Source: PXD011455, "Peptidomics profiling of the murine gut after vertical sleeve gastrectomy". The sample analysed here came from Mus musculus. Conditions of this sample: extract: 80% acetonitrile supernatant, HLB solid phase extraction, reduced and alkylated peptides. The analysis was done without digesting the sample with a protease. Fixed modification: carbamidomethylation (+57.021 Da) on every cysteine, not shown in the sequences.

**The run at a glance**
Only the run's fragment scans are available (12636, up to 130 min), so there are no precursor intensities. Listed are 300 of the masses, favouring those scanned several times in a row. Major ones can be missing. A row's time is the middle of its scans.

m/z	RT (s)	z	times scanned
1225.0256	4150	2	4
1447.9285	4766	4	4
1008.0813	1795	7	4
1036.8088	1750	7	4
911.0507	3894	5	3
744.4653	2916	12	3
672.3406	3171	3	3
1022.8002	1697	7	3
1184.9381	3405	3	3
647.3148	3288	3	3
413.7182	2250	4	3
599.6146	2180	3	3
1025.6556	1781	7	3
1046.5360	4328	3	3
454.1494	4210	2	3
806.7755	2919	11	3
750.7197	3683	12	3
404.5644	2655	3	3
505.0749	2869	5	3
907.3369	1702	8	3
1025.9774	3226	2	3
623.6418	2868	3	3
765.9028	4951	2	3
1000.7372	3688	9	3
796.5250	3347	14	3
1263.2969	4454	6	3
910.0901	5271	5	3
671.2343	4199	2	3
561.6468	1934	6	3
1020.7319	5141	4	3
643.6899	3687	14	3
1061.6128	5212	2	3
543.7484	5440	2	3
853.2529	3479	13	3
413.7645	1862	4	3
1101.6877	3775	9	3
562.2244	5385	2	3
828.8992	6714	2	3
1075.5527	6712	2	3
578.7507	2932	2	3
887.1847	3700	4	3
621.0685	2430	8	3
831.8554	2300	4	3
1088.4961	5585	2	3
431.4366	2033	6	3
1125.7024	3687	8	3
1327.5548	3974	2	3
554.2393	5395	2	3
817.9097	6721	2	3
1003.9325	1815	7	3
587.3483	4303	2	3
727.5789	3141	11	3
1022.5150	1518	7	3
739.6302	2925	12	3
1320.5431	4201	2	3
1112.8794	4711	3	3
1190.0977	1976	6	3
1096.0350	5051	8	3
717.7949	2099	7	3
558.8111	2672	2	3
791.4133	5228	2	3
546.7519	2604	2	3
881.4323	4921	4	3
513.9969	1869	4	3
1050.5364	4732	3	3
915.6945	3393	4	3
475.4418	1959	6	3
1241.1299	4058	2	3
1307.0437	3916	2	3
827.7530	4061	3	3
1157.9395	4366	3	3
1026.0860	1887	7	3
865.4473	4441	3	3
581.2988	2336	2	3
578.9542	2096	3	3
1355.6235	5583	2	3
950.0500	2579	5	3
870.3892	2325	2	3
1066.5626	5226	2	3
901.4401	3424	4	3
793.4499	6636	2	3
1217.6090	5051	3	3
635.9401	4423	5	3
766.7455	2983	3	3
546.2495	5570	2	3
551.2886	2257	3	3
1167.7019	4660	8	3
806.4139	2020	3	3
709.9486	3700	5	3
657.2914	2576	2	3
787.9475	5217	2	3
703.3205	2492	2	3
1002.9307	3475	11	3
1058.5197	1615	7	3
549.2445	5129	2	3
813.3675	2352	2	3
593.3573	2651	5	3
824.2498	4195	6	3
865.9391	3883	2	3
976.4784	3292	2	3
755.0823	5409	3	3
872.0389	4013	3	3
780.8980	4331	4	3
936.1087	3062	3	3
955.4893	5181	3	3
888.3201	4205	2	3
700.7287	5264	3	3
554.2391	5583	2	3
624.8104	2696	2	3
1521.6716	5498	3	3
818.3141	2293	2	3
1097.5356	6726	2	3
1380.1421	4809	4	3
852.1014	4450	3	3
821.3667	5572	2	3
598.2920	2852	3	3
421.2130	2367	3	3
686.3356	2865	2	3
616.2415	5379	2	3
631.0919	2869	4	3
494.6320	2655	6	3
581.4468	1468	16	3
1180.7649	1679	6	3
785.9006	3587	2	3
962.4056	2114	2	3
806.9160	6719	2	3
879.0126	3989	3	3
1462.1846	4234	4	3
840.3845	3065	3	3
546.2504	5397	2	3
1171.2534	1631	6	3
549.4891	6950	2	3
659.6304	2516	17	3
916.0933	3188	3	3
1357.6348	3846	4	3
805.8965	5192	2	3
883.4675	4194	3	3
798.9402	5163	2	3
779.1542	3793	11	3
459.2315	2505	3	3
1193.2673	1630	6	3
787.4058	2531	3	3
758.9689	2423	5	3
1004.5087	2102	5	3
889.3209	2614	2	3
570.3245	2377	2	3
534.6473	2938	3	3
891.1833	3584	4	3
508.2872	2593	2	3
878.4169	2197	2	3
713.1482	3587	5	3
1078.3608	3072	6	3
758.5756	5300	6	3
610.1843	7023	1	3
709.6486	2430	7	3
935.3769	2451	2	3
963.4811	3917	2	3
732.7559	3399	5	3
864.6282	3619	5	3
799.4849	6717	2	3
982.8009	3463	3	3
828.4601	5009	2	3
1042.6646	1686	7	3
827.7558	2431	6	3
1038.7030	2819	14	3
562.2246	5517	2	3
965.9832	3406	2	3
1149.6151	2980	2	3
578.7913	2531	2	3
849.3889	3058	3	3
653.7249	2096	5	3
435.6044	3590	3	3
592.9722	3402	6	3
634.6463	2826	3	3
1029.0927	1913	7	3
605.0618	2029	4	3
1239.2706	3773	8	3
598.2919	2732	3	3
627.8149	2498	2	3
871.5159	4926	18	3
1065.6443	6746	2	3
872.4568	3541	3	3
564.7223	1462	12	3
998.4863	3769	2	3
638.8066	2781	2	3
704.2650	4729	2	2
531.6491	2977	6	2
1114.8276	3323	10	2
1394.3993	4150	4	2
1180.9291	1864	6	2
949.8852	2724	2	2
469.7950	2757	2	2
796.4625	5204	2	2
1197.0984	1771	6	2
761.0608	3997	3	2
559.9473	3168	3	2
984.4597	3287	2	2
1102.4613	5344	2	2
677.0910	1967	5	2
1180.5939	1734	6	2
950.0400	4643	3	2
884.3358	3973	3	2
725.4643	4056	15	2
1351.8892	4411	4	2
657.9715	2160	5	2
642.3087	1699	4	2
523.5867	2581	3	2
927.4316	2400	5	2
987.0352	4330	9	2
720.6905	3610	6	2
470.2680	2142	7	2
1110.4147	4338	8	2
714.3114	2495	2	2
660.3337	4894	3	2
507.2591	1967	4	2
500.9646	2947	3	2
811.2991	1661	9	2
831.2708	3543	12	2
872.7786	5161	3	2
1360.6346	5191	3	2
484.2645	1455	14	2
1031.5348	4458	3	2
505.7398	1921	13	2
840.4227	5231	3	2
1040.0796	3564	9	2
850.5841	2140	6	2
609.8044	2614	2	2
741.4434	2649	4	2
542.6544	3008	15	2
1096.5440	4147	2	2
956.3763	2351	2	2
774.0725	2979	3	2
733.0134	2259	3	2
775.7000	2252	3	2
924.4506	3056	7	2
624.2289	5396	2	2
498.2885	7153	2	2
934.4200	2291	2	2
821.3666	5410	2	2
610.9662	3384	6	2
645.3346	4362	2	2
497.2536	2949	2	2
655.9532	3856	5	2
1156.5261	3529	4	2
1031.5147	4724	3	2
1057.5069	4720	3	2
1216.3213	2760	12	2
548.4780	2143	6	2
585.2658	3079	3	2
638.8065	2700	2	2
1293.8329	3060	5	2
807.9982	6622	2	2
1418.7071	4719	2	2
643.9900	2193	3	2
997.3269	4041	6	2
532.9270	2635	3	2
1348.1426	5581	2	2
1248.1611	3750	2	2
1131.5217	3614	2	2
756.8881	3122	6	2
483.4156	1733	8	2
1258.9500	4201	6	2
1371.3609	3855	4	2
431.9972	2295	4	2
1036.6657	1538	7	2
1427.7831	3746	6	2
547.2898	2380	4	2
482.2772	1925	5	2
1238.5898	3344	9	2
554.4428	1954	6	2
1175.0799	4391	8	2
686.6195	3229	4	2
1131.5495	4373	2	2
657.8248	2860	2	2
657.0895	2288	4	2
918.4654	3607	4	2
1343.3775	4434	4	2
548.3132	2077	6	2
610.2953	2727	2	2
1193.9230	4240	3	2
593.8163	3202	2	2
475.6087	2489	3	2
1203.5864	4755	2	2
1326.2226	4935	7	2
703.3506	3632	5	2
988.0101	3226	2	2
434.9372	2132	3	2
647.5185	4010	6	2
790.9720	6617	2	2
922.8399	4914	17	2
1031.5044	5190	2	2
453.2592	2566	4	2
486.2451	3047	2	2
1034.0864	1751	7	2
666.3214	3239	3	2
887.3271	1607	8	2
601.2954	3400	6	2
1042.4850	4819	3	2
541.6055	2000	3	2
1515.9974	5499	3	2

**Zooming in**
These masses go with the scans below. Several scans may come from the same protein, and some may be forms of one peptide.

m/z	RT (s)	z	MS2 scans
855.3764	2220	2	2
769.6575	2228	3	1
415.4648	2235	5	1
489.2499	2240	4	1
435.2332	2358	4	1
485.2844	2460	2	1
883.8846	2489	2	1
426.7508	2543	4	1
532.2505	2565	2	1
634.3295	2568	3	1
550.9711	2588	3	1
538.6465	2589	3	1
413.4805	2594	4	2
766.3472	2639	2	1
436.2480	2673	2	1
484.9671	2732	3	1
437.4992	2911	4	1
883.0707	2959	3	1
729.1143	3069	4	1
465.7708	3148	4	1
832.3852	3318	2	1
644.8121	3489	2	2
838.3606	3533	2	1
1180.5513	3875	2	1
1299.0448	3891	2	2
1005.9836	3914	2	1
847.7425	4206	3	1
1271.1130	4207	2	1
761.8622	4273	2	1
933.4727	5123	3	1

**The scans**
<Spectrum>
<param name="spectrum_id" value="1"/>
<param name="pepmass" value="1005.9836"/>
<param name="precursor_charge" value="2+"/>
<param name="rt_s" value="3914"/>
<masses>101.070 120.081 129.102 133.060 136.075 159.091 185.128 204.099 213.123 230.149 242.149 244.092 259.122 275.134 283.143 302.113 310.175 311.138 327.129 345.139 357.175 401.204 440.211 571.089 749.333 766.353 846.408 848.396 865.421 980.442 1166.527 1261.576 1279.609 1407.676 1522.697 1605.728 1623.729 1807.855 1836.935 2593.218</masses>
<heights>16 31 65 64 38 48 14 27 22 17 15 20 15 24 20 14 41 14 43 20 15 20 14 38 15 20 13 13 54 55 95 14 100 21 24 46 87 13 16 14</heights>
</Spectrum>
Annotated peaks:
133.060 → y1 +N
204.099 → y2 +A
275.134 → y3 +A
230.149 → b2 +TK
766.353 → b6
865.421 → b7 +V
980.442 → b8 +D
1166.527 → b9 +W
1279.609 → b10 +I
1407.676 → b11 +Q
1522.697 → b12 +D
1623.729 → b13 +T
1807.855 → b15 +IA
213.123 → b2-NH3
749.333 → b6-NH3
848.396 → b7-NH3
1605.728 → b13-H2O
185.128 → int(IA)
242.149 → int(IQ)
244.092 → int(QD)
302.113 → int(DW)
327.129 → int(QDT-H2O)
345.139 → int(QDT)
357.175 → int(IQD)
401.204 → int(DTIA)
101.070 → immonium Q
136.075 → immonium Y
159.091 → immonium W
Best candidate: TKVCNYVDWIQDTIAAN, probability 0.98
Protein: Trypsin-5 (Try5, Q9QUK9)

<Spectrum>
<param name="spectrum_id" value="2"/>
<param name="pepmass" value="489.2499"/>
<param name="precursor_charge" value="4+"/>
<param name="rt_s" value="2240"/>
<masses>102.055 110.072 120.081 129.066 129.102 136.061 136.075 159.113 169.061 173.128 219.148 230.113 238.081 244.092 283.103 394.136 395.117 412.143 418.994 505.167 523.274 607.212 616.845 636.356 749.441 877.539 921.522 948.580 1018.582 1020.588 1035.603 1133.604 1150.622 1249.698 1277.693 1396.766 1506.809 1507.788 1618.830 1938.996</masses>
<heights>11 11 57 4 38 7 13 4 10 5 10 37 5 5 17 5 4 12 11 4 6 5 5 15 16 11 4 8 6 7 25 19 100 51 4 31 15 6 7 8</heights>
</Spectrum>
Annotated peaks:
230.113 → y2 +PN
523.274 → y4 +RH
636.356 → y5 +I
749.441 → y6 +I
877.539 → y7 +K
948.580 → y8 +A
1035.603 → y9 +S
1150.622 → y10 +D
1249.698 → y11 +V
1396.766 → y12 +F
1018.582 → y9-NH3
1133.604 → y10-NH3
616.845 → y11-NH3(2+)
1506.809 → y13-H2O
1507.788 → y13-NH3
169.061 → b2-H2O
283.103 → b3-H2O
412.143 → b4-H2O
102.055 → a1
244.092 → int(NE)
110.072 → immonium H
120.081 → immonium F
Best candidate: EGNEQFVDSAKIIRHPN, probability 0.99
Protein: Anionic trypsin-2 (Prss2, P07146)

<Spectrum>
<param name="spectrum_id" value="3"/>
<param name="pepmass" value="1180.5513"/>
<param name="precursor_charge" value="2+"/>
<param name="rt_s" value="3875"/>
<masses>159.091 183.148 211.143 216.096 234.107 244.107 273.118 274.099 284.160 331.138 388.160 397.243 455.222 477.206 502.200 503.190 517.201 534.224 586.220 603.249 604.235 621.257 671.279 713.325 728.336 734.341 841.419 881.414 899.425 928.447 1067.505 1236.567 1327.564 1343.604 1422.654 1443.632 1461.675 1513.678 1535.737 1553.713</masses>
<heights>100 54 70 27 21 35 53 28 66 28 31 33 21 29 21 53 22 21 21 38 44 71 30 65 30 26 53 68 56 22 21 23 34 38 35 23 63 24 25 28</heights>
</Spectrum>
Annotated peaks:
234.107 → y2 +NT
477.206 → y4 +WG
534.224 → y5 +G
621.257 → y6 +S
734.341 → y7 +I
1236.567 → y11
1461.675 → y14 +PAG
284.160 → b3 +SVP
397.243 → b4 +L
899.425 → b9
1067.505 → b11 +PA
1513.678 → b15
216.096 → y2-H2O
273.118 → y3-H2O
274.099 → y3-NH3
517.201 → y5-NH3
603.249 → y6-H2O
604.235 → y6-NH3
881.414 → b9-H2O
183.148 → int(PL-CO)
211.143 → int(PL)
244.107 → int(GW)
331.138 → int(SGW)
388.160 → int(SGWG)
455.222 → int(PAGTQ)
503.190 → int(PSSCA)
159.091 → immonium W
Best candidate: SVPLPSSCAPAGTQCLISGWGNT, probability 0.99
Protein: Anionic trypsin-2 (Prss2, P07146)

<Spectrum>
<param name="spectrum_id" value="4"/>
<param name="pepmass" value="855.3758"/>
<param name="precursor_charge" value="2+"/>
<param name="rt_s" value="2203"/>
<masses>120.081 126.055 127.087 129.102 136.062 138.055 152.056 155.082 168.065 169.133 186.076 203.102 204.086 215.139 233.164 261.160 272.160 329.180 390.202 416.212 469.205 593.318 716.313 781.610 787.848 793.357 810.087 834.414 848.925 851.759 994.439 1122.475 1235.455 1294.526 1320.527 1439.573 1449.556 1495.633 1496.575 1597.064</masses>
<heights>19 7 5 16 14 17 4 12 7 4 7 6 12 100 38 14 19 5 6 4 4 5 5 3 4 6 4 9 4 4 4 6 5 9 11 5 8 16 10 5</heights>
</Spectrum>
Annotated peaks:
215.139 → y2 +PV
272.160 → y3 +G
329.180 → y4 +G
416.212 → y5 +S
716.313 → y8 +QGD
1320.527 → y14
261.160 → b2 +FL
390.202 → b3 +E
834.414 → b8
994.439 → b9 +C
1122.475 → b10 +Q
1294.526 → b12 +GD
1495.633 → b15 +SGG
233.164 → a2
127.087 → int(GP-CO)
155.082 → int(GP)
120.081 → immonium F
Best candidate: FLEGGKDSCQGDSGGPV, probability 0.99
Protein: Anionic trypsin-2 (Prss2, P07146) (or a close relative)

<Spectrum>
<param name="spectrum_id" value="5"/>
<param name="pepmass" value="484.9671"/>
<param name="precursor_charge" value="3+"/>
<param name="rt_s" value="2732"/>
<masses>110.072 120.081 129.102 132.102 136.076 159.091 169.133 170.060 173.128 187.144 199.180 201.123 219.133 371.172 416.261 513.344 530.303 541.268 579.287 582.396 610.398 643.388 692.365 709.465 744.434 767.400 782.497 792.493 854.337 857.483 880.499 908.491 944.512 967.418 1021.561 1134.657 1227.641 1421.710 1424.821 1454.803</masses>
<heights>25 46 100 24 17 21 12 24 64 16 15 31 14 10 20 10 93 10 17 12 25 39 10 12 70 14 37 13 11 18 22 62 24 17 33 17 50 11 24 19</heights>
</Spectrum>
Annotated peaks:
416.261 → y4
530.303 → y5 +N
643.388 → y6 +L
744.434 → y7 +T
513.344 → b5
610.398 → b6 +P
709.465 → b7 +V
169.133 → b3-H2O(2+)
792.493 → b8-H2O
582.396 → a6
Best candidate: IKLASPVTLNARVA, probability 0.90
Protein: Anionic trypsin-2 (Prss2, P07146) (or a close relative)

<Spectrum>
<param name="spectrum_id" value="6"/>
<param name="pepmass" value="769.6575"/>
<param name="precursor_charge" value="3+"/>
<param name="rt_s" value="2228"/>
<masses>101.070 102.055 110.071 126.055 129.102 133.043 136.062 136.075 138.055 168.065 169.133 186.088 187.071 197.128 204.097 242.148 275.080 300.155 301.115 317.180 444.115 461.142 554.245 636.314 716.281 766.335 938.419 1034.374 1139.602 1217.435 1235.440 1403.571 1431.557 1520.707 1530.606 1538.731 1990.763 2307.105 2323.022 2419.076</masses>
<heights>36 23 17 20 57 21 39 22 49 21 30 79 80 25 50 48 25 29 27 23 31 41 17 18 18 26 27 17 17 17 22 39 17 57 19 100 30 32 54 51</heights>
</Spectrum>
Annotated peaks:
204.097 → y2 +QG
317.180 → y3 +L
187.071 → b2 +EG
1034.374 → b10
1235.440 → b13 +SGG
1431.557 → b15 +PV
716.281 → b15(2+)
1530.606 → b16 +V
1990.763 → b20
300.155 → y3-NH3
1217.435 → b13-H2O
102.055 → a1
1403.571 → a15
461.142 → int(CQGD)
101.070 → immonium Q
133.043 → immonium C(cam)
Best candidate: EGGKDSCQGDSGGPVVCNGELQG, probability 0.90
Protein: Anionic trypsin-2 (Prss2, P07146)

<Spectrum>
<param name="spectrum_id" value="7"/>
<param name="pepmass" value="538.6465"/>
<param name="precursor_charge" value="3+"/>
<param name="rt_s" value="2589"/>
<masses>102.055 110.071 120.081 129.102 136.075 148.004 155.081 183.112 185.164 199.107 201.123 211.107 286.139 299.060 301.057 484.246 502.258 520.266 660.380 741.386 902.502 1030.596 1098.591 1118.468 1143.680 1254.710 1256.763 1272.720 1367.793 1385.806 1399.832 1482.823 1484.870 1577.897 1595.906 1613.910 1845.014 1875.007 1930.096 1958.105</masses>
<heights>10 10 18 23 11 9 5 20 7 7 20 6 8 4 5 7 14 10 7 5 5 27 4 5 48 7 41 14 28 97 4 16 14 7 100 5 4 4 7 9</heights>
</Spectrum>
Annotated peaks:
660.380 → y5
902.502 → y7 +IE
1030.596 → y8 +K
1143.680 → y9 +L
1256.763 → y10 +L
1385.806 → y11 +E
1484.870 → y12 +V
1482.823 → b12
1367.793 → y11-H2O
211.107 → b2-H2O
102.055 → a1
201.123 → a2
1613.910 → prec
Best candidate: EVELLKIERRSEL, probability 0.99
Protein: Peptidyl-prolyl cis-trans isomerase FKBP2 (Fkbp2, P45878)

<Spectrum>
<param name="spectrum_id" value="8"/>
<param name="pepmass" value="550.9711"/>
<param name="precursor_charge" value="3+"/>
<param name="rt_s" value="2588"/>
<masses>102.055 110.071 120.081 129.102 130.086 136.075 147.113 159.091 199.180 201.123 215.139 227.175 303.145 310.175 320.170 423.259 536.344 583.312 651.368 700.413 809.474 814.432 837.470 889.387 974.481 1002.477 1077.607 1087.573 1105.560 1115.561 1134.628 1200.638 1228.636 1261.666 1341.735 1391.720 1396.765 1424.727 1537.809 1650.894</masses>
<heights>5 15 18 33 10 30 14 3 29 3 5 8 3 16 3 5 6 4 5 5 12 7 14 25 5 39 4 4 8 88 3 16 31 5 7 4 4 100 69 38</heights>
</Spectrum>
Annotated peaks:
147.113 → y1 +K
310.175 → y2 +Y
423.259 → y3 +L
536.344 → y4 +I
651.368 → y5 +D
814.432 → y6 +Y
1105.560 → y9 +PGH
1261.666 → y10 +R
1424.727 → y11 +Y
1537.809 → y12 +L
227.175 → b2 +LL
700.413 → b6
837.470 → b7 +H
1115.561 → b9 +YD
1228.636 → b10 +I
1341.735 → b11 +L
129.102 → y1-H2O
130.086 → y1-NH3
199.180 → a2
809.474 → a7
1650.894 → prec
320.170 → int(YR)
110.071 → immonium H
136.075 → immonium Y
Best candidate: LLYRPGHYDILYK, probability 0.99
Protein: Ubiquitin thioesterase OTUB1 (Otub1, Q7TQI3)

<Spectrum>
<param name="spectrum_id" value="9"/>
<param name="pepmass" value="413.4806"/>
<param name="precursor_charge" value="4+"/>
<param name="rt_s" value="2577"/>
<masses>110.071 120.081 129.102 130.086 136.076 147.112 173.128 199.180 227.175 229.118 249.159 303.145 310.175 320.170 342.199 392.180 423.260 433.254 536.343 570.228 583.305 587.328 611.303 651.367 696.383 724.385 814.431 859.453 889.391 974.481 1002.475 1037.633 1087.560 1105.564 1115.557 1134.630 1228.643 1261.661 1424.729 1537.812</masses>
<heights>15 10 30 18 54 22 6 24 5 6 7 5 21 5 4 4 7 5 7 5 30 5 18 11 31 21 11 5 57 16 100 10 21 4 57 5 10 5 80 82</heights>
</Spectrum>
The same neutral mass as scan 8, at another charge and at about the same time. Shared peaks include scan 8's y3, y4, y5, y6, y9, y10, y11 and y12.
Annotated peaks:
147.112 → y1 +K
310.175 → y2 +Y
423.260 → y3 +L
536.343 → y4 +I
651.367 → y5 +D
814.431 → y6 +Y
1105.564 → y9 +PGH
1261.661 → y10 +R
1424.729 → y11 +Y
1537.812 → y12 +L
227.175 → b2 +LL
1115.557 → b9
1228.643 → b10 +I
129.102 → y1-H2O
130.086 → y1-NH3
1087.560 → y9-H2O
342.199 → b6-NH3(2+)
199.180 → a2
229.118 → int(DI)
320.170 → int(YR)
392.180 → int(YDI)
433.254 → int(LYR)
570.228 → int(PGHYD)
110.071 → immonium H
136.076 → immonium Y
Best candidate: LLYRPGHYDILYK, probability 0.99
Protein: Ubiquitin thioesterase OTUB1 (Otub1, Q7TQI3)

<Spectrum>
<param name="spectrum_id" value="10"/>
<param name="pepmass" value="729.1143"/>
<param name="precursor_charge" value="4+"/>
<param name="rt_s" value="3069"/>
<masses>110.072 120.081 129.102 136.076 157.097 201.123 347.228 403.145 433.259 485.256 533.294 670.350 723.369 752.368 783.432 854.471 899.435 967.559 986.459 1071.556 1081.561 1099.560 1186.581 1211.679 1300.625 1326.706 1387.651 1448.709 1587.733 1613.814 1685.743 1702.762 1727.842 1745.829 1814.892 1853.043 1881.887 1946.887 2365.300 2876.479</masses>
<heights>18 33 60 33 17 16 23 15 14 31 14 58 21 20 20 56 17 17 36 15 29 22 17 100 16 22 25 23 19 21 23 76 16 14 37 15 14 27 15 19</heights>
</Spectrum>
Annotated peaks:
854.471 → y7
967.559 → y8 +L
1211.679 → y10 +PF
670.350 → b6
1702.762 → b14
1946.887 → b16 +PF
1685.743 → b14-NH3
201.123 → int(IS)
110.072 → immonium H
120.081 → immonium F
136.076 → immonium Y
Best candidate: QISNINFYNNEFSMPFLKDLLQHT, probability 0.60 or KLQDLVNRTPWKKCCFSGDGEYIV, probability 0.05
More than one sequence is compatible with the scan.
Protein: Uncharacterized protein (LOC108168685, A0AAG1GD13), if the peptide is right

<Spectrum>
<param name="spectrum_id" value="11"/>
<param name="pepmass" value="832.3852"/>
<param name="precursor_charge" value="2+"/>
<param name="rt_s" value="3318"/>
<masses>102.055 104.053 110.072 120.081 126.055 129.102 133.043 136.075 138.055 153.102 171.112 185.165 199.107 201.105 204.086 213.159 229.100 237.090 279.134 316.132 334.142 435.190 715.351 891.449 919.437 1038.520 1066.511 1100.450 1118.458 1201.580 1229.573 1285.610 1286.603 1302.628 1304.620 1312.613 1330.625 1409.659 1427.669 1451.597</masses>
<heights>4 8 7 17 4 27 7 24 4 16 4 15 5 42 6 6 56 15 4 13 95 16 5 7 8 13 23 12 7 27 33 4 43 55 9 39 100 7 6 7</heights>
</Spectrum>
Annotated peaks:
237.090 → y2 +MS
334.142 → y3 +P
435.190 → y4 +T
1451.597 → y12
213.159 → b2 +LV
715.351 → b6
919.437 → b8 +GF
1066.511 → b9 +F
1229.573 → b10 +Y
1330.625 → b11 +T
1427.669 → b12 +P
316.132 → y3-H2O
1312.613 → b11-H2O
1409.659 → b12-H2O
185.165 → a2
891.449 → a8
1038.520 → a9
1201.580 → a10
1302.628 → a11
171.112 → int(TP-CO)
199.107 → int(TP)
201.105 → int(PM-CO)
229.100 → int(PM)
102.055 → immonium E
104.053 → immonium M
120.081 → immonium F
133.043 → immonium C(cam)
136.075 → immonium Y
Best candidate: LVCGERGFFYTPMS, probability 0.99
Protein: Insulin-2 (Ins2, P01326)

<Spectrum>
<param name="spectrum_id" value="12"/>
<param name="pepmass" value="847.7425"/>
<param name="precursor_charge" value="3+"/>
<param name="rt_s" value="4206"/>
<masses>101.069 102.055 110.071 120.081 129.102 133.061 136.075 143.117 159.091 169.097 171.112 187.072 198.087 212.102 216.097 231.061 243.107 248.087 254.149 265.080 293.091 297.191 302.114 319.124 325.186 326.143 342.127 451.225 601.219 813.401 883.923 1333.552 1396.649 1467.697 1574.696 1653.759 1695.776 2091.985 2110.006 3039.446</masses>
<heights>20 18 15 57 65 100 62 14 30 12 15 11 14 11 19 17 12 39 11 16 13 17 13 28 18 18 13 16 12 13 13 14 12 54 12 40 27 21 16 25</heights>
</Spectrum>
Annotated peaks:
133.061 → y1 +N
248.087 → y2 +D
319.124 → y3 +A
169.097 → b2 +AP
325.186 → b4 +GV
1467.697 → b13
1653.759 → b14 +W
883.923 → b15(2+) +I
2110.006 → b18 +QNT
231.061 → y2-NH3
2091.985 → b18-H2O
297.191 → a4
187.072 → int(AD)
198.087 → int(NT-H2O)
216.097 → int(NT)
243.107 → int(QN)
254.149 → int(PGV)
302.114 → int(DW)
136.075 → immonium Y
159.091 → immonium W
Best candidate: APGVYTKVCNYVDWIQNTIADN, probability 0.90
Protein: Anionic trypsin-2 (Prss2, P07146)

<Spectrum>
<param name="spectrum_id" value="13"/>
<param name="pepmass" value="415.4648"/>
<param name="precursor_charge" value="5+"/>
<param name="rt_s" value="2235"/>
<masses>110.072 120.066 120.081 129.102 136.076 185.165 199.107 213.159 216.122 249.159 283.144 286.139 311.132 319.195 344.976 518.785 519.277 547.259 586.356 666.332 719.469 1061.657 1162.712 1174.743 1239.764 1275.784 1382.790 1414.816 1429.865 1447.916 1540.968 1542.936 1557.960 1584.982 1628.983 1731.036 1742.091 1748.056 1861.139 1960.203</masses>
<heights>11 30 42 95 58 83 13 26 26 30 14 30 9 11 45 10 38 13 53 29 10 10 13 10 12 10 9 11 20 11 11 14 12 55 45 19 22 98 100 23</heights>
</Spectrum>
Annotated peaks:
120.066 → y1 +T
319.195 → y3 +KA
586.356 → y6 +PAV
719.469 → y13(2+)
1748.056 → y15 +YF
1861.139 → y16 +L
1960.203 → y17 +V
213.159 → b2 +LV
1584.982 → b13
1731.036 → y15-NH3
185.165 → a2
199.107 → int(TP)
120.081 → immonium F
136.076 → immonium Y
Best candidate: LVLYFKLRPKKTPAVKAT, probability 0.90
Protein: ATP synthase F(0) complex subunit k, mitochondrial (Atp5mk, Q78IK2)

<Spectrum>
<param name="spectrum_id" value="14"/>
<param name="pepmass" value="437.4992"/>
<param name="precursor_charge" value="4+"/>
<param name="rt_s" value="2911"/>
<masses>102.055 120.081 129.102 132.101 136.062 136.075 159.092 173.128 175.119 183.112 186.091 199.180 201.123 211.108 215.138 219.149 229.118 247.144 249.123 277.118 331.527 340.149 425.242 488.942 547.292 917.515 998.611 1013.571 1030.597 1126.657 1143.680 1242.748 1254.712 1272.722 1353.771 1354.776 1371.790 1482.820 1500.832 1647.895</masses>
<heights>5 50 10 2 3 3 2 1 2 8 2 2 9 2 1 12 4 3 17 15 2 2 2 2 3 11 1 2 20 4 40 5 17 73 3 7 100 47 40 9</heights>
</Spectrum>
Annotated peaks:
547.292 → y4
917.515 → y7 +KIE
1030.597 → y8 +L
1143.680 → y9 +L
1272.722 → y10 +E
1371.790 → y11 +V
1500.832 → y12 +E
1647.895 → y13 +F
247.144 → b2 +VF
1013.571 → y8-NH3
1126.657 → y9-NH3
1254.712 → y10-H2O
1353.771 → y11-H2O
1482.820 → y12-H2O
219.149 → a2
201.123 → int(EV-CO)
211.108 → int(EV-H2O)
229.118 → int(EV)
249.123 → int(FE-CO)
277.118 → int(FE)
102.055 → immonium E
120.081 → immonium F
Best candidate: VFEVELLKIERRSE, probability 0.99
Protein: Peptidyl-prolyl cis-trans isomerase FKBP2 (Fkbp2, P45878)

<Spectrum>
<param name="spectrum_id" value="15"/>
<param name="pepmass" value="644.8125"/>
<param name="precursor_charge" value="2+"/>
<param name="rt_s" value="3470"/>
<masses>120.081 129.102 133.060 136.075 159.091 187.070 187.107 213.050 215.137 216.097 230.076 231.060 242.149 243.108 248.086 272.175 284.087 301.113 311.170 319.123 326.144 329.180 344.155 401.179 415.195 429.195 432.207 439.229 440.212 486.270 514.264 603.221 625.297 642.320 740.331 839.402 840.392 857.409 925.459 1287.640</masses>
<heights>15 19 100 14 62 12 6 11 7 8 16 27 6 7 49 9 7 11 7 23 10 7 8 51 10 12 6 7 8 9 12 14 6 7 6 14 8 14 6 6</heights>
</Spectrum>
Compared with scan 12, this peptide measures about 1252.60 Da lighter. The peaks in common include that scan's y1, y2 and y3. Moved by the same mass: that scan's b18 to 857.409 (b7 here).
Annotated peaks:
133.060 → y1 +N
248.086 → y2 +D
319.123 → y3 +A
432.207 → y4 +I
401.179 → b3 +VDW
514.264 → b4 +I
642.320 → b5 +Q
857.409 → b7 +NT
230.076 → y2-H2O
231.060 → y2-NH3
301.113 → y3-H2O
625.297 → b5-NH3
839.402 → b7-H2O
840.392 → b7-NH3
187.107 → a2
486.270 → a4
187.070 → int(AD)
215.137 → int(TI)
216.097 → int(NT)
242.149 → int(IQ)
243.108 → int(QN)
311.170 → int(NTI-H2O)
326.144 → int(QNT-H2O)
329.180 → int(NTI)
344.155 → int(QNT)
415.195 → int(DWI)
159.091 → immonium W
Best candidate: VDWIQNTIADN, probability 0.99
Protein: Anionic trypsin-2 (Prss2, P07146)

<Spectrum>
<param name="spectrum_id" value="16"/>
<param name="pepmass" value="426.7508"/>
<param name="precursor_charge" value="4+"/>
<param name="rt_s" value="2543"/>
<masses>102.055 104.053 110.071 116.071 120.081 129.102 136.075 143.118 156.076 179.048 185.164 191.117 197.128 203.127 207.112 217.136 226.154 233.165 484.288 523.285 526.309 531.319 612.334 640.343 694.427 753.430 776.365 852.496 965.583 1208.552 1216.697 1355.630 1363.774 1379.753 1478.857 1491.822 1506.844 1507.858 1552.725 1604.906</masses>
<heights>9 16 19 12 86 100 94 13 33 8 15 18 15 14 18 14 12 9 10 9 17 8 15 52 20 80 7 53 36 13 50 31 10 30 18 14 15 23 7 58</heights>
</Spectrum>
Annotated peaks:
526.309 → y4
640.343 → y5 +N
753.430 → y6 +L
965.583 → y8 +LV
1379.753 → y12
1507.858 → y13 +K
1604.906 → y14 +P
197.128 → b2 +VP
852.496 → b8
531.319 → y9-NH3(2+)
102.055 → immonium E
110.071 → immonium H
Best candidate: VPKEDGILVLNHRTL, probability 0.99
Protein: Protein disulfide-isomerase A2 (Pdia2, D3Z6P0)

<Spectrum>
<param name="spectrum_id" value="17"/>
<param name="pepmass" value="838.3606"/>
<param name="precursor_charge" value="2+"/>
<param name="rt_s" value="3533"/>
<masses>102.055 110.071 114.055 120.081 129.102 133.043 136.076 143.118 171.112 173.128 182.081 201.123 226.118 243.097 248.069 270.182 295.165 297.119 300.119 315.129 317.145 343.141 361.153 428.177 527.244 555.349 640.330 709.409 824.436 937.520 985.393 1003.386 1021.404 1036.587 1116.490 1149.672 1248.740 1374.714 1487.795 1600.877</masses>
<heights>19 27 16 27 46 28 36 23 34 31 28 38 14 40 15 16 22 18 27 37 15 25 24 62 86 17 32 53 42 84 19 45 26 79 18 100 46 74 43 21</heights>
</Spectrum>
Annotated peaks:
182.081 → y1 +Y
295.165 → y2 +L
171.112 → b2 +GI
270.182 → b3 +V
1021.404 → b9
1116.490 → b10-H2O
143.118 → a2
133.043 → immonium C(cam)
136.076 → immonium Y
Best candidate: GIVDQCCTSICSLY, probability 0.90
Protein: Insulin-2 (Ins2, P01326) (or a close relative)

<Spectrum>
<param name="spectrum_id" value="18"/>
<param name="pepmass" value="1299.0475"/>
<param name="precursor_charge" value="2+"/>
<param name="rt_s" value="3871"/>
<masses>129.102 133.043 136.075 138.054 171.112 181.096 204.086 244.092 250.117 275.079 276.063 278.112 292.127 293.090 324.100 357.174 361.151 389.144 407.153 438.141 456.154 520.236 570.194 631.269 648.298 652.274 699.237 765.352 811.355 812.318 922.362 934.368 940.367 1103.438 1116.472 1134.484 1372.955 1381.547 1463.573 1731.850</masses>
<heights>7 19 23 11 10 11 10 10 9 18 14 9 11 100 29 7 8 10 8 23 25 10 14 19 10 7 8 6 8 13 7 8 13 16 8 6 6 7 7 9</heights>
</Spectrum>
Annotated peaks:
293.090 → y2 +CN
456.154 → y3 +Y
570.194 → y4 +N
699.237 → y5 +E
812.318 → y6 +L
940.367 → y7 +Q
1103.438 → y8 +Y
1463.573 → y11 +CSL
171.112 → b2 +GI
934.368 → b8
1134.484 → b10 +SI
1381.547 → b12 +CS
275.079 → y2-H2O
276.063 → y2-NH3
438.141 → y3-H2O
922.362 → y7-H2O
1116.472 → b10-H2O
244.092 → int(DQ)
250.117 → int(NY-CO)
278.112 → int(NY)
292.127 → int(YQ)
324.100 → int(YC)
357.174 → int(LEN)
361.151 → int(SIC)
389.144 → int(ENY-H2O)
407.153 → int(ENY)
520.236 → int(LENY)
133.043 → immonium C(cam)
136.075 → immonium Y
Best candidate: GIVDQCCTSICSLYQLENYCN, probability 0.99
Protein: Insulin-2 (Ins2, P01326) (or a close relative)

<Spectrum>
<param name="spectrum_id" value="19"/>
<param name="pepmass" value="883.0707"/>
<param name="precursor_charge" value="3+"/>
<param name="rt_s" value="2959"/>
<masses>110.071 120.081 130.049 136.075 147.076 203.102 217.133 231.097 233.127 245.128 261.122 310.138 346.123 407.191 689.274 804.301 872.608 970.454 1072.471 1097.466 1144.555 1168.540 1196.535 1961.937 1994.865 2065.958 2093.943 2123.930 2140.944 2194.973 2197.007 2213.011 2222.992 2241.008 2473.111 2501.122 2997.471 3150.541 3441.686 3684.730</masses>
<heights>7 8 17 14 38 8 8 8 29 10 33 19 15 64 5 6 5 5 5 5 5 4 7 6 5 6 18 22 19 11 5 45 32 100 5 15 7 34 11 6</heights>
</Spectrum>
Annotated peaks:
147.076 → y1 +Q
310.138 → y2 +Y
407.191 → y3 +P
245.128 → b2 +FP
689.274 → b6
804.301 → b7 +D
1144.555 → b10 +KIV
2241.008 → b20
2501.122 → b22 +PY
130.049 → y1-NH3
2123.930 → b19-H2O
2222.992 → b20-H2O
217.133 → a2
2213.011 → a20
2473.111 → a22
233.127 → int(PY-CO)
261.122 → int(PY)
120.081 → immonium F
136.075 → immonium Y
Best candidate: FPVDDDDKIVGGYTCRESSVPYQ, probability 0.90
Protein: Anionic trypsin-2 (Prss2, P07146)

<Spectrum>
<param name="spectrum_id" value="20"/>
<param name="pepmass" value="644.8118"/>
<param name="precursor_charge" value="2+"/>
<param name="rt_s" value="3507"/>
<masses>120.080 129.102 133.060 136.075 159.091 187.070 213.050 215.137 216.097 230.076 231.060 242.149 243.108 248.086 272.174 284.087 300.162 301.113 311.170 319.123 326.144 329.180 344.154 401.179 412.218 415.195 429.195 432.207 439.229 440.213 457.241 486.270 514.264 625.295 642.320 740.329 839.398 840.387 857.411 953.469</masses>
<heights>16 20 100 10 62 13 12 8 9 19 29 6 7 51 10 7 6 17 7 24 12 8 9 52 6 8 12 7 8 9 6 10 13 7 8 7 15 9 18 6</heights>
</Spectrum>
Same precursor as scan 15. Recurring here: that scan's b3, b4, b5, b7, y1, y2, y3 and y4.
Annotated peaks:
133.060 → y1 +N
248.086 → y2 +D
319.123 → y3 +A
432.207 → y4 +I
401.179 → b3 +VDW
514.264 → b4 +I
642.320 → b5 +Q
857.411 → b7 +NT
230.076 → y2-H2O
231.060 → y2-NH3
301.113 → y3-H2O
625.295 → b5-NH3
839.398 → b7-H2O
840.387 → b7-NH3
953.469 → b8-NH3
486.270 → a4
187.070 → int(AD)
215.137 → int(TI)
216.097 → int(NT)
242.149 → int(IQ)
243.108 → int(QN)
311.170 → int(NTI-H2O)
326.144 → int(QNT-H2O)
329.180 → int(NTI)
344.154 → int(QNT)
415.195 → int(DWI)
457.241 → int(IQNT)
159.091 → immonium W
Best candidate: VDWIQNTIADN, probability 0.99
Protein: Anionic trypsin-2 (Prss2, P07146)

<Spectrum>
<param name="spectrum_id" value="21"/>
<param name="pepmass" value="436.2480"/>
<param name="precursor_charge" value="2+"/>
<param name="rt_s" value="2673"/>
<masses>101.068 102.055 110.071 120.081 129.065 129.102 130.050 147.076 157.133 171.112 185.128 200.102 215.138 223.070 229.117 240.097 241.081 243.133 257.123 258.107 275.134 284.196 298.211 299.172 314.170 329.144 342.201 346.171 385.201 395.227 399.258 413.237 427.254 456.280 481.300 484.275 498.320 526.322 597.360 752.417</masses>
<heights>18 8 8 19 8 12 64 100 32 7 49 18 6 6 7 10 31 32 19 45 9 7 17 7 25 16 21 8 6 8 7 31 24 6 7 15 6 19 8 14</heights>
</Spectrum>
Annotated peaks:
147.076 → y1 +Q
275.134 → y2 +Q
346.171 → y3 +A
185.128 → b2 +LA
298.211 → b3 +L
427.254 → b4 +E
526.322 → b5 +V
597.360 → b6 +A
129.065 → y1-H2O
130.050 → y1-NH3
257.123 → y2-H2O
258.107 → y2-NH3
329.144 → y3-NH3
157.133 → a2
399.258 → a4
171.112 → int(VA)
200.102 → int(AQ)
215.138 → int(LE-CO)
229.117 → int(EV)
243.133 → int(LE)
299.172 → int(VAQ)
314.170 → int(ALE)
342.201 → int(LEV)
413.237 → int(ALEV)
102.055 → immonium E
Best candidate: LALEVAQQ, probability 0.98
Protein: Insulin-2 (Ins2, P01326)

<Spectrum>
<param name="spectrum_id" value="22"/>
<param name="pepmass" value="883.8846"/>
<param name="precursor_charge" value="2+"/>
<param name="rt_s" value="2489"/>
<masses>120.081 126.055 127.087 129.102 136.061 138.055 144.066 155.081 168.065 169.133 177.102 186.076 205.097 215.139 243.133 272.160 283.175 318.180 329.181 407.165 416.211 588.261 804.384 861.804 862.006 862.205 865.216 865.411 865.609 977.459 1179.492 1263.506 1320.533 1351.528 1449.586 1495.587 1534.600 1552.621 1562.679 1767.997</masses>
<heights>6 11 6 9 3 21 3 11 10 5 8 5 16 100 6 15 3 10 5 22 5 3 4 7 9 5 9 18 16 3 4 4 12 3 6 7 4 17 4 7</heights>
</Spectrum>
Against scan 4, this peptide measures about 57.02 Da heavier. Shared peaks include that scan's y2, y3, y4, y5 and y14. Moved by the same mass: scan 4's b2 to 318.180 (b3 here), b10 to 1179.492 (b11 here), b15 to 1552.621 (b16 here).
Annotated peaks:
215.139 → y2 +PV
272.160 → y3 +G
329.181 → y4 +G
416.211 → y5 +S
588.261 → y7 +GD
1263.506 → y13
1320.533 → y14 +G
1449.586 → y15 +E
1562.679 → y16 +L
205.097 → b2 +GF
318.180 → b3 +L
804.384 → b8
1179.492 → b11 +SCQ
1495.587 → b15
1552.621 → b16 +G
1534.600 → b16-H2O
177.102 → a2
127.087 → int(GP-CO)
155.081 → int(GP)
243.133 → int(LE)
120.081 → immonium F
Best candidate: GFLEGGKDSCQGDSGGPV, probability 0.99
Protein: Anionic trypsin-2 (Prss2, P07146) (or a close relative)

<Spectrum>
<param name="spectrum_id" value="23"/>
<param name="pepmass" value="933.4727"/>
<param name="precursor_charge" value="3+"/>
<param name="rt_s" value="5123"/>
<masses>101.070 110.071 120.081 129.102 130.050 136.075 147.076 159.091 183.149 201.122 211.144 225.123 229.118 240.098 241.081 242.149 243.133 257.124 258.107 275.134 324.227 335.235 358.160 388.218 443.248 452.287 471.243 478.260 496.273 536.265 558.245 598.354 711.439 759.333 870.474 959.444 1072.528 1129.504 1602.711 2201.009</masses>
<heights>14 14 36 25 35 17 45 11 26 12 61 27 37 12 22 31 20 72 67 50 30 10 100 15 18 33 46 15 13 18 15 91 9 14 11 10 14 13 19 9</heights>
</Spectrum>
Annotated peaks:
147.076 → y1 +Q
275.134 → y2 +Q
388.218 → y3 +I
598.354 → y5 +PL
711.439 → y6 +L
130.050 → b1 +[Acetyl]-S
243.133 → b2 +L
358.160 → b3 +D
471.243 → b4 +I
759.333 → b6 +QC
257.124 → y2-H2O
258.107 → y2-NH3
225.123 → b2-H2O
443.248 → a4
183.149 → int(LP-CO)
201.122 → int(LS)
211.144 → int(LP)
229.118 → int(LD)
242.149 → int(IQ)
324.227 → int(LLP)
452.287 → int(PLIQ)
101.070 → immonium Q
159.091 → immonium W
Best candidate: [Acetyl]-SLDIQCEQLSDARWTELLPLIQQ, probability 0.99
Protein: Ribonuclease inhibitor (Rnh1, Q91VI7)

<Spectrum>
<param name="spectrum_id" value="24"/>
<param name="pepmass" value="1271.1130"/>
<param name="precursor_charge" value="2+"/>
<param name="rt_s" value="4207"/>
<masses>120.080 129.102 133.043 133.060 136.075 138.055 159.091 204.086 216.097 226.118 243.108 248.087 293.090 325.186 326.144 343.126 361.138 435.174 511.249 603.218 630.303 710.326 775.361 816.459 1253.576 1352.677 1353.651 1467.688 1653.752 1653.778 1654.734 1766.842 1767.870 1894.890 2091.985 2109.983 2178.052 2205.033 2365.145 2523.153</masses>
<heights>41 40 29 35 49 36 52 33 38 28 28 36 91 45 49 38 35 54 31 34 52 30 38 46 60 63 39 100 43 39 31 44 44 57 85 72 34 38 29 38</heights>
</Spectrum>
Same neutral mass as scan 12, in a different charge state and at about the same time. The peaks in common include that scan's b4, b13, b14, b18, y1 and y2.
Annotated peaks:
133.060 → y1 +N
248.087 → y2 +D
775.361 → y7
226.118 → b3 +APG
325.186 → b4 +V
816.459 → b8
1253.576 → b11 +CNY
1352.677 → b12 +V
1467.688 → b13 +D
1653.778 → b14 +W
1766.842 → b15 +I
1894.890 → b16 +Q
2109.983 → b18 +NT
2091.985 → b18-H2O
216.097 → int(NT)
243.108 → int(QN)
133.043 → immonium C(cam)
136.075 → immonium Y
159.091 → immonium W
Best candidate: APGVYTKVCNYVDWIQNTIADN, probability 0.99
Protein: Anionic trypsin-2 (Prss2, P07146)

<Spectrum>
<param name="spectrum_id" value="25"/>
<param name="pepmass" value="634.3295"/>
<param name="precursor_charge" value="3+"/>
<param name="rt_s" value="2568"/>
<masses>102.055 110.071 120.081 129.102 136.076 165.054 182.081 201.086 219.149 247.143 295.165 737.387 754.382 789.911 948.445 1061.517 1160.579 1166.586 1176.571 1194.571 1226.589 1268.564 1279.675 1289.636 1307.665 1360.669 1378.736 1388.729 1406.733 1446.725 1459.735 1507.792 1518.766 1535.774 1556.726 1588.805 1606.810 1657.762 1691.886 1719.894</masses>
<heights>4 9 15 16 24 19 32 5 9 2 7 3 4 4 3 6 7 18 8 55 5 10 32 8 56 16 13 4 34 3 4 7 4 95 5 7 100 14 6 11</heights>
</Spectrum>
Annotated peaks:
182.081 → y1 +Y
295.165 → y2 +L
247.143 → b2 +FV
1194.571 → b10
1307.665 → b11 +L
1406.733 → b12 +V
1535.774 → b13 +E
1606.810 → b14 +A
1719.894 → b15 +L
1176.571 → b10-H2O
1388.729 → b12-H2O
1588.805 → b14-H2O
219.149 → a2
1166.586 → a10
1279.675 → a11
1378.736 → a12
201.086 → int(EA)
102.055 → immonium E
110.071 → immonium H
120.081 → immonium F
136.076 → immonium Y
Best candidate: FVKQHLCGSHLVEALY, probability 0.90
Protein: Insulin-2 (Ins2, P01326)

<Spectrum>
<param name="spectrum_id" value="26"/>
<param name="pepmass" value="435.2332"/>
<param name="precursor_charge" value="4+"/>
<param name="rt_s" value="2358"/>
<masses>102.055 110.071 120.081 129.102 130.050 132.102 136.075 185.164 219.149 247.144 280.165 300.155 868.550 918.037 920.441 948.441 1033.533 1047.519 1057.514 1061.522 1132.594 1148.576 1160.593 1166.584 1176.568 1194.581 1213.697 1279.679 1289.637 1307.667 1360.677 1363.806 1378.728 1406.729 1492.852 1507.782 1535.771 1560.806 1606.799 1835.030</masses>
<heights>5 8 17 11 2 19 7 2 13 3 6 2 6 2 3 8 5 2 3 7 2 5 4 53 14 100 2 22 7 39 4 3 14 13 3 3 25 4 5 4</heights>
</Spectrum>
Compared with scan 25, this peptide measures about 163.06 Da lighter. The peaks in common include scan 25's b2, b10, b11, b12, b13 and b14. Shifted by that mass: scan 25's y2 to 132.102 (y1 here).
Annotated peaks:
132.102 → y1 +L
247.144 → b2 +FV
1057.514 → b9
1194.581 → b10 +H
1307.667 → b11 +L
1406.729 → b12 +V
1535.771 → b13 +E
1606.799 → b14 +A
1176.568 → b10-H2O
1289.637 → b11-H2O
219.149 → a2
1166.584 → a10
1378.728 → a12
1507.782 → a13
300.155 → int(VEA)
102.055 → immonium E
110.071 → immonium H
120.081 → immonium F
Best candidate: FVKQHLCGSHLVEAL, probability 0.99
Protein: Insulin-2 (Ins2, P01326)

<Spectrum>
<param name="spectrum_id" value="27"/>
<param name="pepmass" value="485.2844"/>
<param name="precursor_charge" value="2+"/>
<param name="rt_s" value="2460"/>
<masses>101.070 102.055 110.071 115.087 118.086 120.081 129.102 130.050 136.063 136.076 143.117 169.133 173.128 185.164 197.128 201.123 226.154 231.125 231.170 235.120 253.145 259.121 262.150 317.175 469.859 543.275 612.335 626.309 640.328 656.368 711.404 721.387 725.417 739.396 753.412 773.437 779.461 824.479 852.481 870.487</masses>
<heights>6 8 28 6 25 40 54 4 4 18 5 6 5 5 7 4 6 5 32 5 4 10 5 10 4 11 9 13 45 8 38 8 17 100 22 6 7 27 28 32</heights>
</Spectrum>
Compared with scan 16, the neutral mass is about 734.42 Da lighter. Recurring here: that scan's b2 and b8. Moved by the same mass: that scan's y8 to 231.170 (y2 here), y13 to 773.437 (y7 here), y14 to 870.487 (y8 here).
Annotated peaks:
118.086 → y1 +V
231.170 → y2 +L
773.437 → y7
870.487 → y8 +P
197.128 → b2 +VP
626.309 → b6
739.396 → b7 +I
852.481 → b8 +L
721.387 → b7-H2O
169.133 → a2
711.404 → a7
824.479 → a8
640.328 → int(PKEDGI)
102.055 → immonium E
Best candidate: VPKEDGILV, probability 0.90
Protein: Protein disulfide-isomerase A2 (Pdia2, D3Z6P0)

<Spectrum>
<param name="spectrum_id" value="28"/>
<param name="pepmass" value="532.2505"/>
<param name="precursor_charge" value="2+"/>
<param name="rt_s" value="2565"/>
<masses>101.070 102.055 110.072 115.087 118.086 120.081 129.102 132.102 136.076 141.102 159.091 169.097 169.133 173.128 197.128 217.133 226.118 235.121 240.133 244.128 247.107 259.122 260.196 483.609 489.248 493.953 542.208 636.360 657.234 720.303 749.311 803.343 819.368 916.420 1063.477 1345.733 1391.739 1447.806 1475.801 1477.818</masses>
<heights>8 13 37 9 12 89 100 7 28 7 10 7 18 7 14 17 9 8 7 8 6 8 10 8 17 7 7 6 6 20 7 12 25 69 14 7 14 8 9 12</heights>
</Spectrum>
Annotated peaks:
132.102 → y1 +I
260.196 → y2 +K
720.303 → y6
819.368 → y7 +V
916.420 → y8 +P
217.133 → a2
542.208 → int(PVDDD)
657.234 → int(PVDDDD)
120.081 → immonium F
Best candidate: FPVDDDDKI, probability 0.99
Protein: Anionic trypsin-2 (Prss2, P07146) (or a close relative)

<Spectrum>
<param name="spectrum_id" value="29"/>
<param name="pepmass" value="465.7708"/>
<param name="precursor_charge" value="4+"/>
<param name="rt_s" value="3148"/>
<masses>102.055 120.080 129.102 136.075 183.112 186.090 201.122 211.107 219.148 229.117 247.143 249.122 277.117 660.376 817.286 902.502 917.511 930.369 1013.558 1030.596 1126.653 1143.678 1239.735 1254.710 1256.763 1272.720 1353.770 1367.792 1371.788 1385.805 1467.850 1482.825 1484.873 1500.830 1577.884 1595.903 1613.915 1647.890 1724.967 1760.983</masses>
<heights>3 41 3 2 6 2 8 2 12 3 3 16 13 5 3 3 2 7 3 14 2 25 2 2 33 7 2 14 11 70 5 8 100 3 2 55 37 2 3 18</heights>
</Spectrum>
Compared with scan 14, the neutral mass is about 113.09 Da heavier. Shared peaks include that scan's b2. Moved by the same mass: that scan's y4 to 660.376 (y5 here), y7 to 1030.596 (y8 here), y8 to 1143.678 (y9 here), y9 to 1256.763 (y10 here), y10 to 1385.805 (y11 here).
Annotated peaks:
660.376 → y5
902.502 → y7 +IE
1030.596 → y8 +K
1143.678 → y9 +L
1256.763 → y10 +L
1385.805 → y11 +E
1484.873 → y12 +V
1613.915 → y13 +E
1760.983 → y14 +F
247.143 → b2 +VF
1126.653 → y9-NH3
1239.735 → y10-NH3
1367.792 → y11-H2O
1467.850 → y12-NH3
1595.903 → y13-H2O
219.148 → a2
201.122 → int(EV-CO)
211.107 → int(EV-H2O)
229.117 → int(EV)
249.122 → int(FE-CO)
277.117 → int(FE)
102.055 → immonium E
120.080 → immonium F
Best candidate: VFEVELLKIERRSEL, probability 0.99
Protein: Peptidyl-prolyl cis-trans isomerase FKBP2 (Fkbp2, P45878)

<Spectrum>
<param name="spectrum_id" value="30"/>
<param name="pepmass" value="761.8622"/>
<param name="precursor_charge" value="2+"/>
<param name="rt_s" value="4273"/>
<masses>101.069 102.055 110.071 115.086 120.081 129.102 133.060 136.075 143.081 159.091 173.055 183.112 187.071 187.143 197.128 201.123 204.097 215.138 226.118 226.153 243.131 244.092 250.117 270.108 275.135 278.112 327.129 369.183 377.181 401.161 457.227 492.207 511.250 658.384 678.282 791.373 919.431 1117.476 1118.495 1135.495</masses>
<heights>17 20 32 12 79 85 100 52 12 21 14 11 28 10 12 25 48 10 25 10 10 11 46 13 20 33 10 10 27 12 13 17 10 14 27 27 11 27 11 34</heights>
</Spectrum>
Against scan 1, the neutral mass is about 488.24 Da lighter. The peaks in common include that scan's y1, y2 and y3. Moved by the same mass: that scan's b6 to 278.112 (b2 here), b7 to 377.181 (b3 here), b8 to 492.207 (b4 here), b9 to 678.282 (b5 here), b10 to 791.373 (b6 here).
Annotated peaks:
133.060 → y1 +N
204.097 → y2 +A
275.135 → y3 +A
278.112 → b2 +NY
377.181 → b3 +V
492.207 → b4 +D
678.282 → b5 +W
791.373 → b6 +I
919.431 → b7 +Q
1135.495 → b9 +DT
187.071 → y2-NH3
250.117 → a2
115.086 → int(AA-CO)
143.081 → int(AA)
187.143 → int(TI-CO)
197.128 → int(TI-H2O)
215.138 → int(TI)
244.092 → int(QD)
101.069 → immonium Q
136.075 → immonium Y
159.091 → immonium W
Best candidate: NYVDWIQDTIAAN, probability 0.99
Protein: Trypsin-5 (Try5, Q9QUK9)

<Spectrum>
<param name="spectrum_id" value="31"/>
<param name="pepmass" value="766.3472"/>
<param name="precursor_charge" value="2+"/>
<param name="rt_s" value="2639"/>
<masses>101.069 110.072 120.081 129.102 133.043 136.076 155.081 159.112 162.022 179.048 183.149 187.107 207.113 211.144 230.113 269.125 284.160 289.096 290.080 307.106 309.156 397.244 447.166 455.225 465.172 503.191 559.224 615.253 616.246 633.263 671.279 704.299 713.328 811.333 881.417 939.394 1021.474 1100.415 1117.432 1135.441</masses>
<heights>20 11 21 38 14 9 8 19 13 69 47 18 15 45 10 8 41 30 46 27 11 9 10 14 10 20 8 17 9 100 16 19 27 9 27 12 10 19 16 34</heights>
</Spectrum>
Compared with scan 3, this peptide measures about 828.41 Da lighter. Recurring here: scan 3's b3 and b4. Shifted by that mass: that scan's y14 to 633.263 (y6 here).
Annotated peaks:
179.048 → y1 +C
307.106 → y2 +Q
465.172 → y4 +GT
633.263 → y6 +PA
704.299 → y7 +A
1135.441 → y11
187.107 → b2 +SV
284.160 → b3 +P
397.244 → b4 +L
289.096 → y2-H2O
290.080 → y2-NH3
447.166 → y4-H2O
615.253 → y6-H2O
616.246 → y6-NH3
1117.432 → y11-H2O
881.417 → b9-H2O
159.112 → a2
183.149 → int(PL-CO)
211.144 → int(PL)
230.113 → int(TQ)
455.225 → int(PAGTQ)
503.191 → int(PSSCA)
101.069 → immonium Q
133.043 → immonium C(cam)
Best candidate: SVPLPSSCAPAGTQC, probability 0.99
Protein: Anionic trypsin-2 (Prss2, P07146)

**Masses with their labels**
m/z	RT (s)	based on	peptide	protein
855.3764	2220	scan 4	FLEGGKDSCQGDSGGPV	Prss2 (or a close relative)
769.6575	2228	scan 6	EGGKDSCQGDSGGPVVCNGELQG	Prss2
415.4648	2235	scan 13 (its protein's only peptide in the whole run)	LVLYFKLRPKKTPAVKAT	Atp5mk (rests on one peptide)
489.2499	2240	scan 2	EGNEQFVDSAKIIRHPN	Prss2
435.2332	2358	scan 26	FVKQHLCGSHLVEAL	Ins2
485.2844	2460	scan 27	VPKEDGILV	Pdia2
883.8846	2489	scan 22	GFLEGGKDSCQGDSGGPV	Prss2 (or a close relative)
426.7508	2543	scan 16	VPKEDGILVLNHRTL	Pdia2
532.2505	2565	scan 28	FPVDDDDKI	Prss2 (or a close relative)
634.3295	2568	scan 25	FVKQHLCGSHLVEALY	Ins2
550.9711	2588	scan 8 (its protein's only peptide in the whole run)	LLYRPGHYDILYK	Otub1 (rests on one peptide)
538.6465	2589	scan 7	EVELLKIERRSEL	Fkbp2
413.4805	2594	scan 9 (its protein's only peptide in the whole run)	LLYRPGHYDILYK	Otub1 (rests on one peptide)
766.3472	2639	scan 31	SVPLPSSCAPAGTQC	Prss2
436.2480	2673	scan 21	LALEVAQQ	Ins2
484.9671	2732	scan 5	IKLASPVTLNARVA	Prss2 (or a close relative)
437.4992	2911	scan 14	VFEVELLKIERRSE	Fkbp2
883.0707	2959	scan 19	FPVDDDDKIVGGYTCRESSVPYQ	Prss2
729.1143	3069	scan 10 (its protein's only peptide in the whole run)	QISNINFYNNEFSMPFLKDLLQHT (uncertain)	Uncharacterized protein (A0AAG1GD13), if the peptide is right (rests on one peptide)
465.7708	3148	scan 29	VFEVELLKIERRSEL	Fkbp2
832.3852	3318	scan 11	LVCGERGFFYTPMS	Ins2
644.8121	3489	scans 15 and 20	VDWIQNTIADN	Prss2
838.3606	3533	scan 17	GIVDQCCTSICSLY	Ins2 (or a close relative)
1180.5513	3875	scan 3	SVPLPSSCAPAGTQCLISGWGNT	Prss2
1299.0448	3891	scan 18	GIVDQCCTSICSLYQLENYCN	Ins2 (or a close relative)
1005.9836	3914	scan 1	TKVCNYVDWIQDTIAAN	Try5
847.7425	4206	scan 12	APGVYTKVCNYVDWIQNTIADN	Prss2
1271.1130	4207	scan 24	APGVYTKVCNYVDWIQNTIADN	Prss2
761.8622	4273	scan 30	NYVDWIQDTIAAN	Try5
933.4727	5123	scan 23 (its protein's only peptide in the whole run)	[Acetyl]-SLDIQCEQLSDARWTELLPLIQQ	Rnh1 (rests on one peptide)

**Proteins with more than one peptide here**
- Scans 1 and 30: 2 peptides of Trypsin-5 (Try5, Q9QUK9). These scans cover residues 230-246 of its 246 residues.
- Scans 2, 3, 4, 5, 6, 12, 15, 19, 20, 22, 24, 28 and 31: 11 peptides of Anionic trypsin-2 (Prss2, P07146). These scans cover residues 16-38, 82-98, 111-147, 187-212 and 225-246 of its 246 residues. 4 of the peptides could also come from a close relative.
- Scans 7, 14 and 29: 3 peptides of Peptidyl-prolyl cis-trans isomerase FKBP2 (Fkbp2, P45878). These scans cover residues 126-140 of its 140 residues.
- Scans 11, 17, 18, 21, 25 and 26: 6 peptides of Insulin-2 (Ins2, P01326). These scans cover residues 25-54, 80-87 and 90-110 of its 110 residues. 2 of the peptides could also come from a close relative.
- Scans 16 and 27: 2 peptides of Protein disulfide-isomerase A2 (Pdia2, D3Z6P0). These scans cover residues 41-55 of its 527 residues.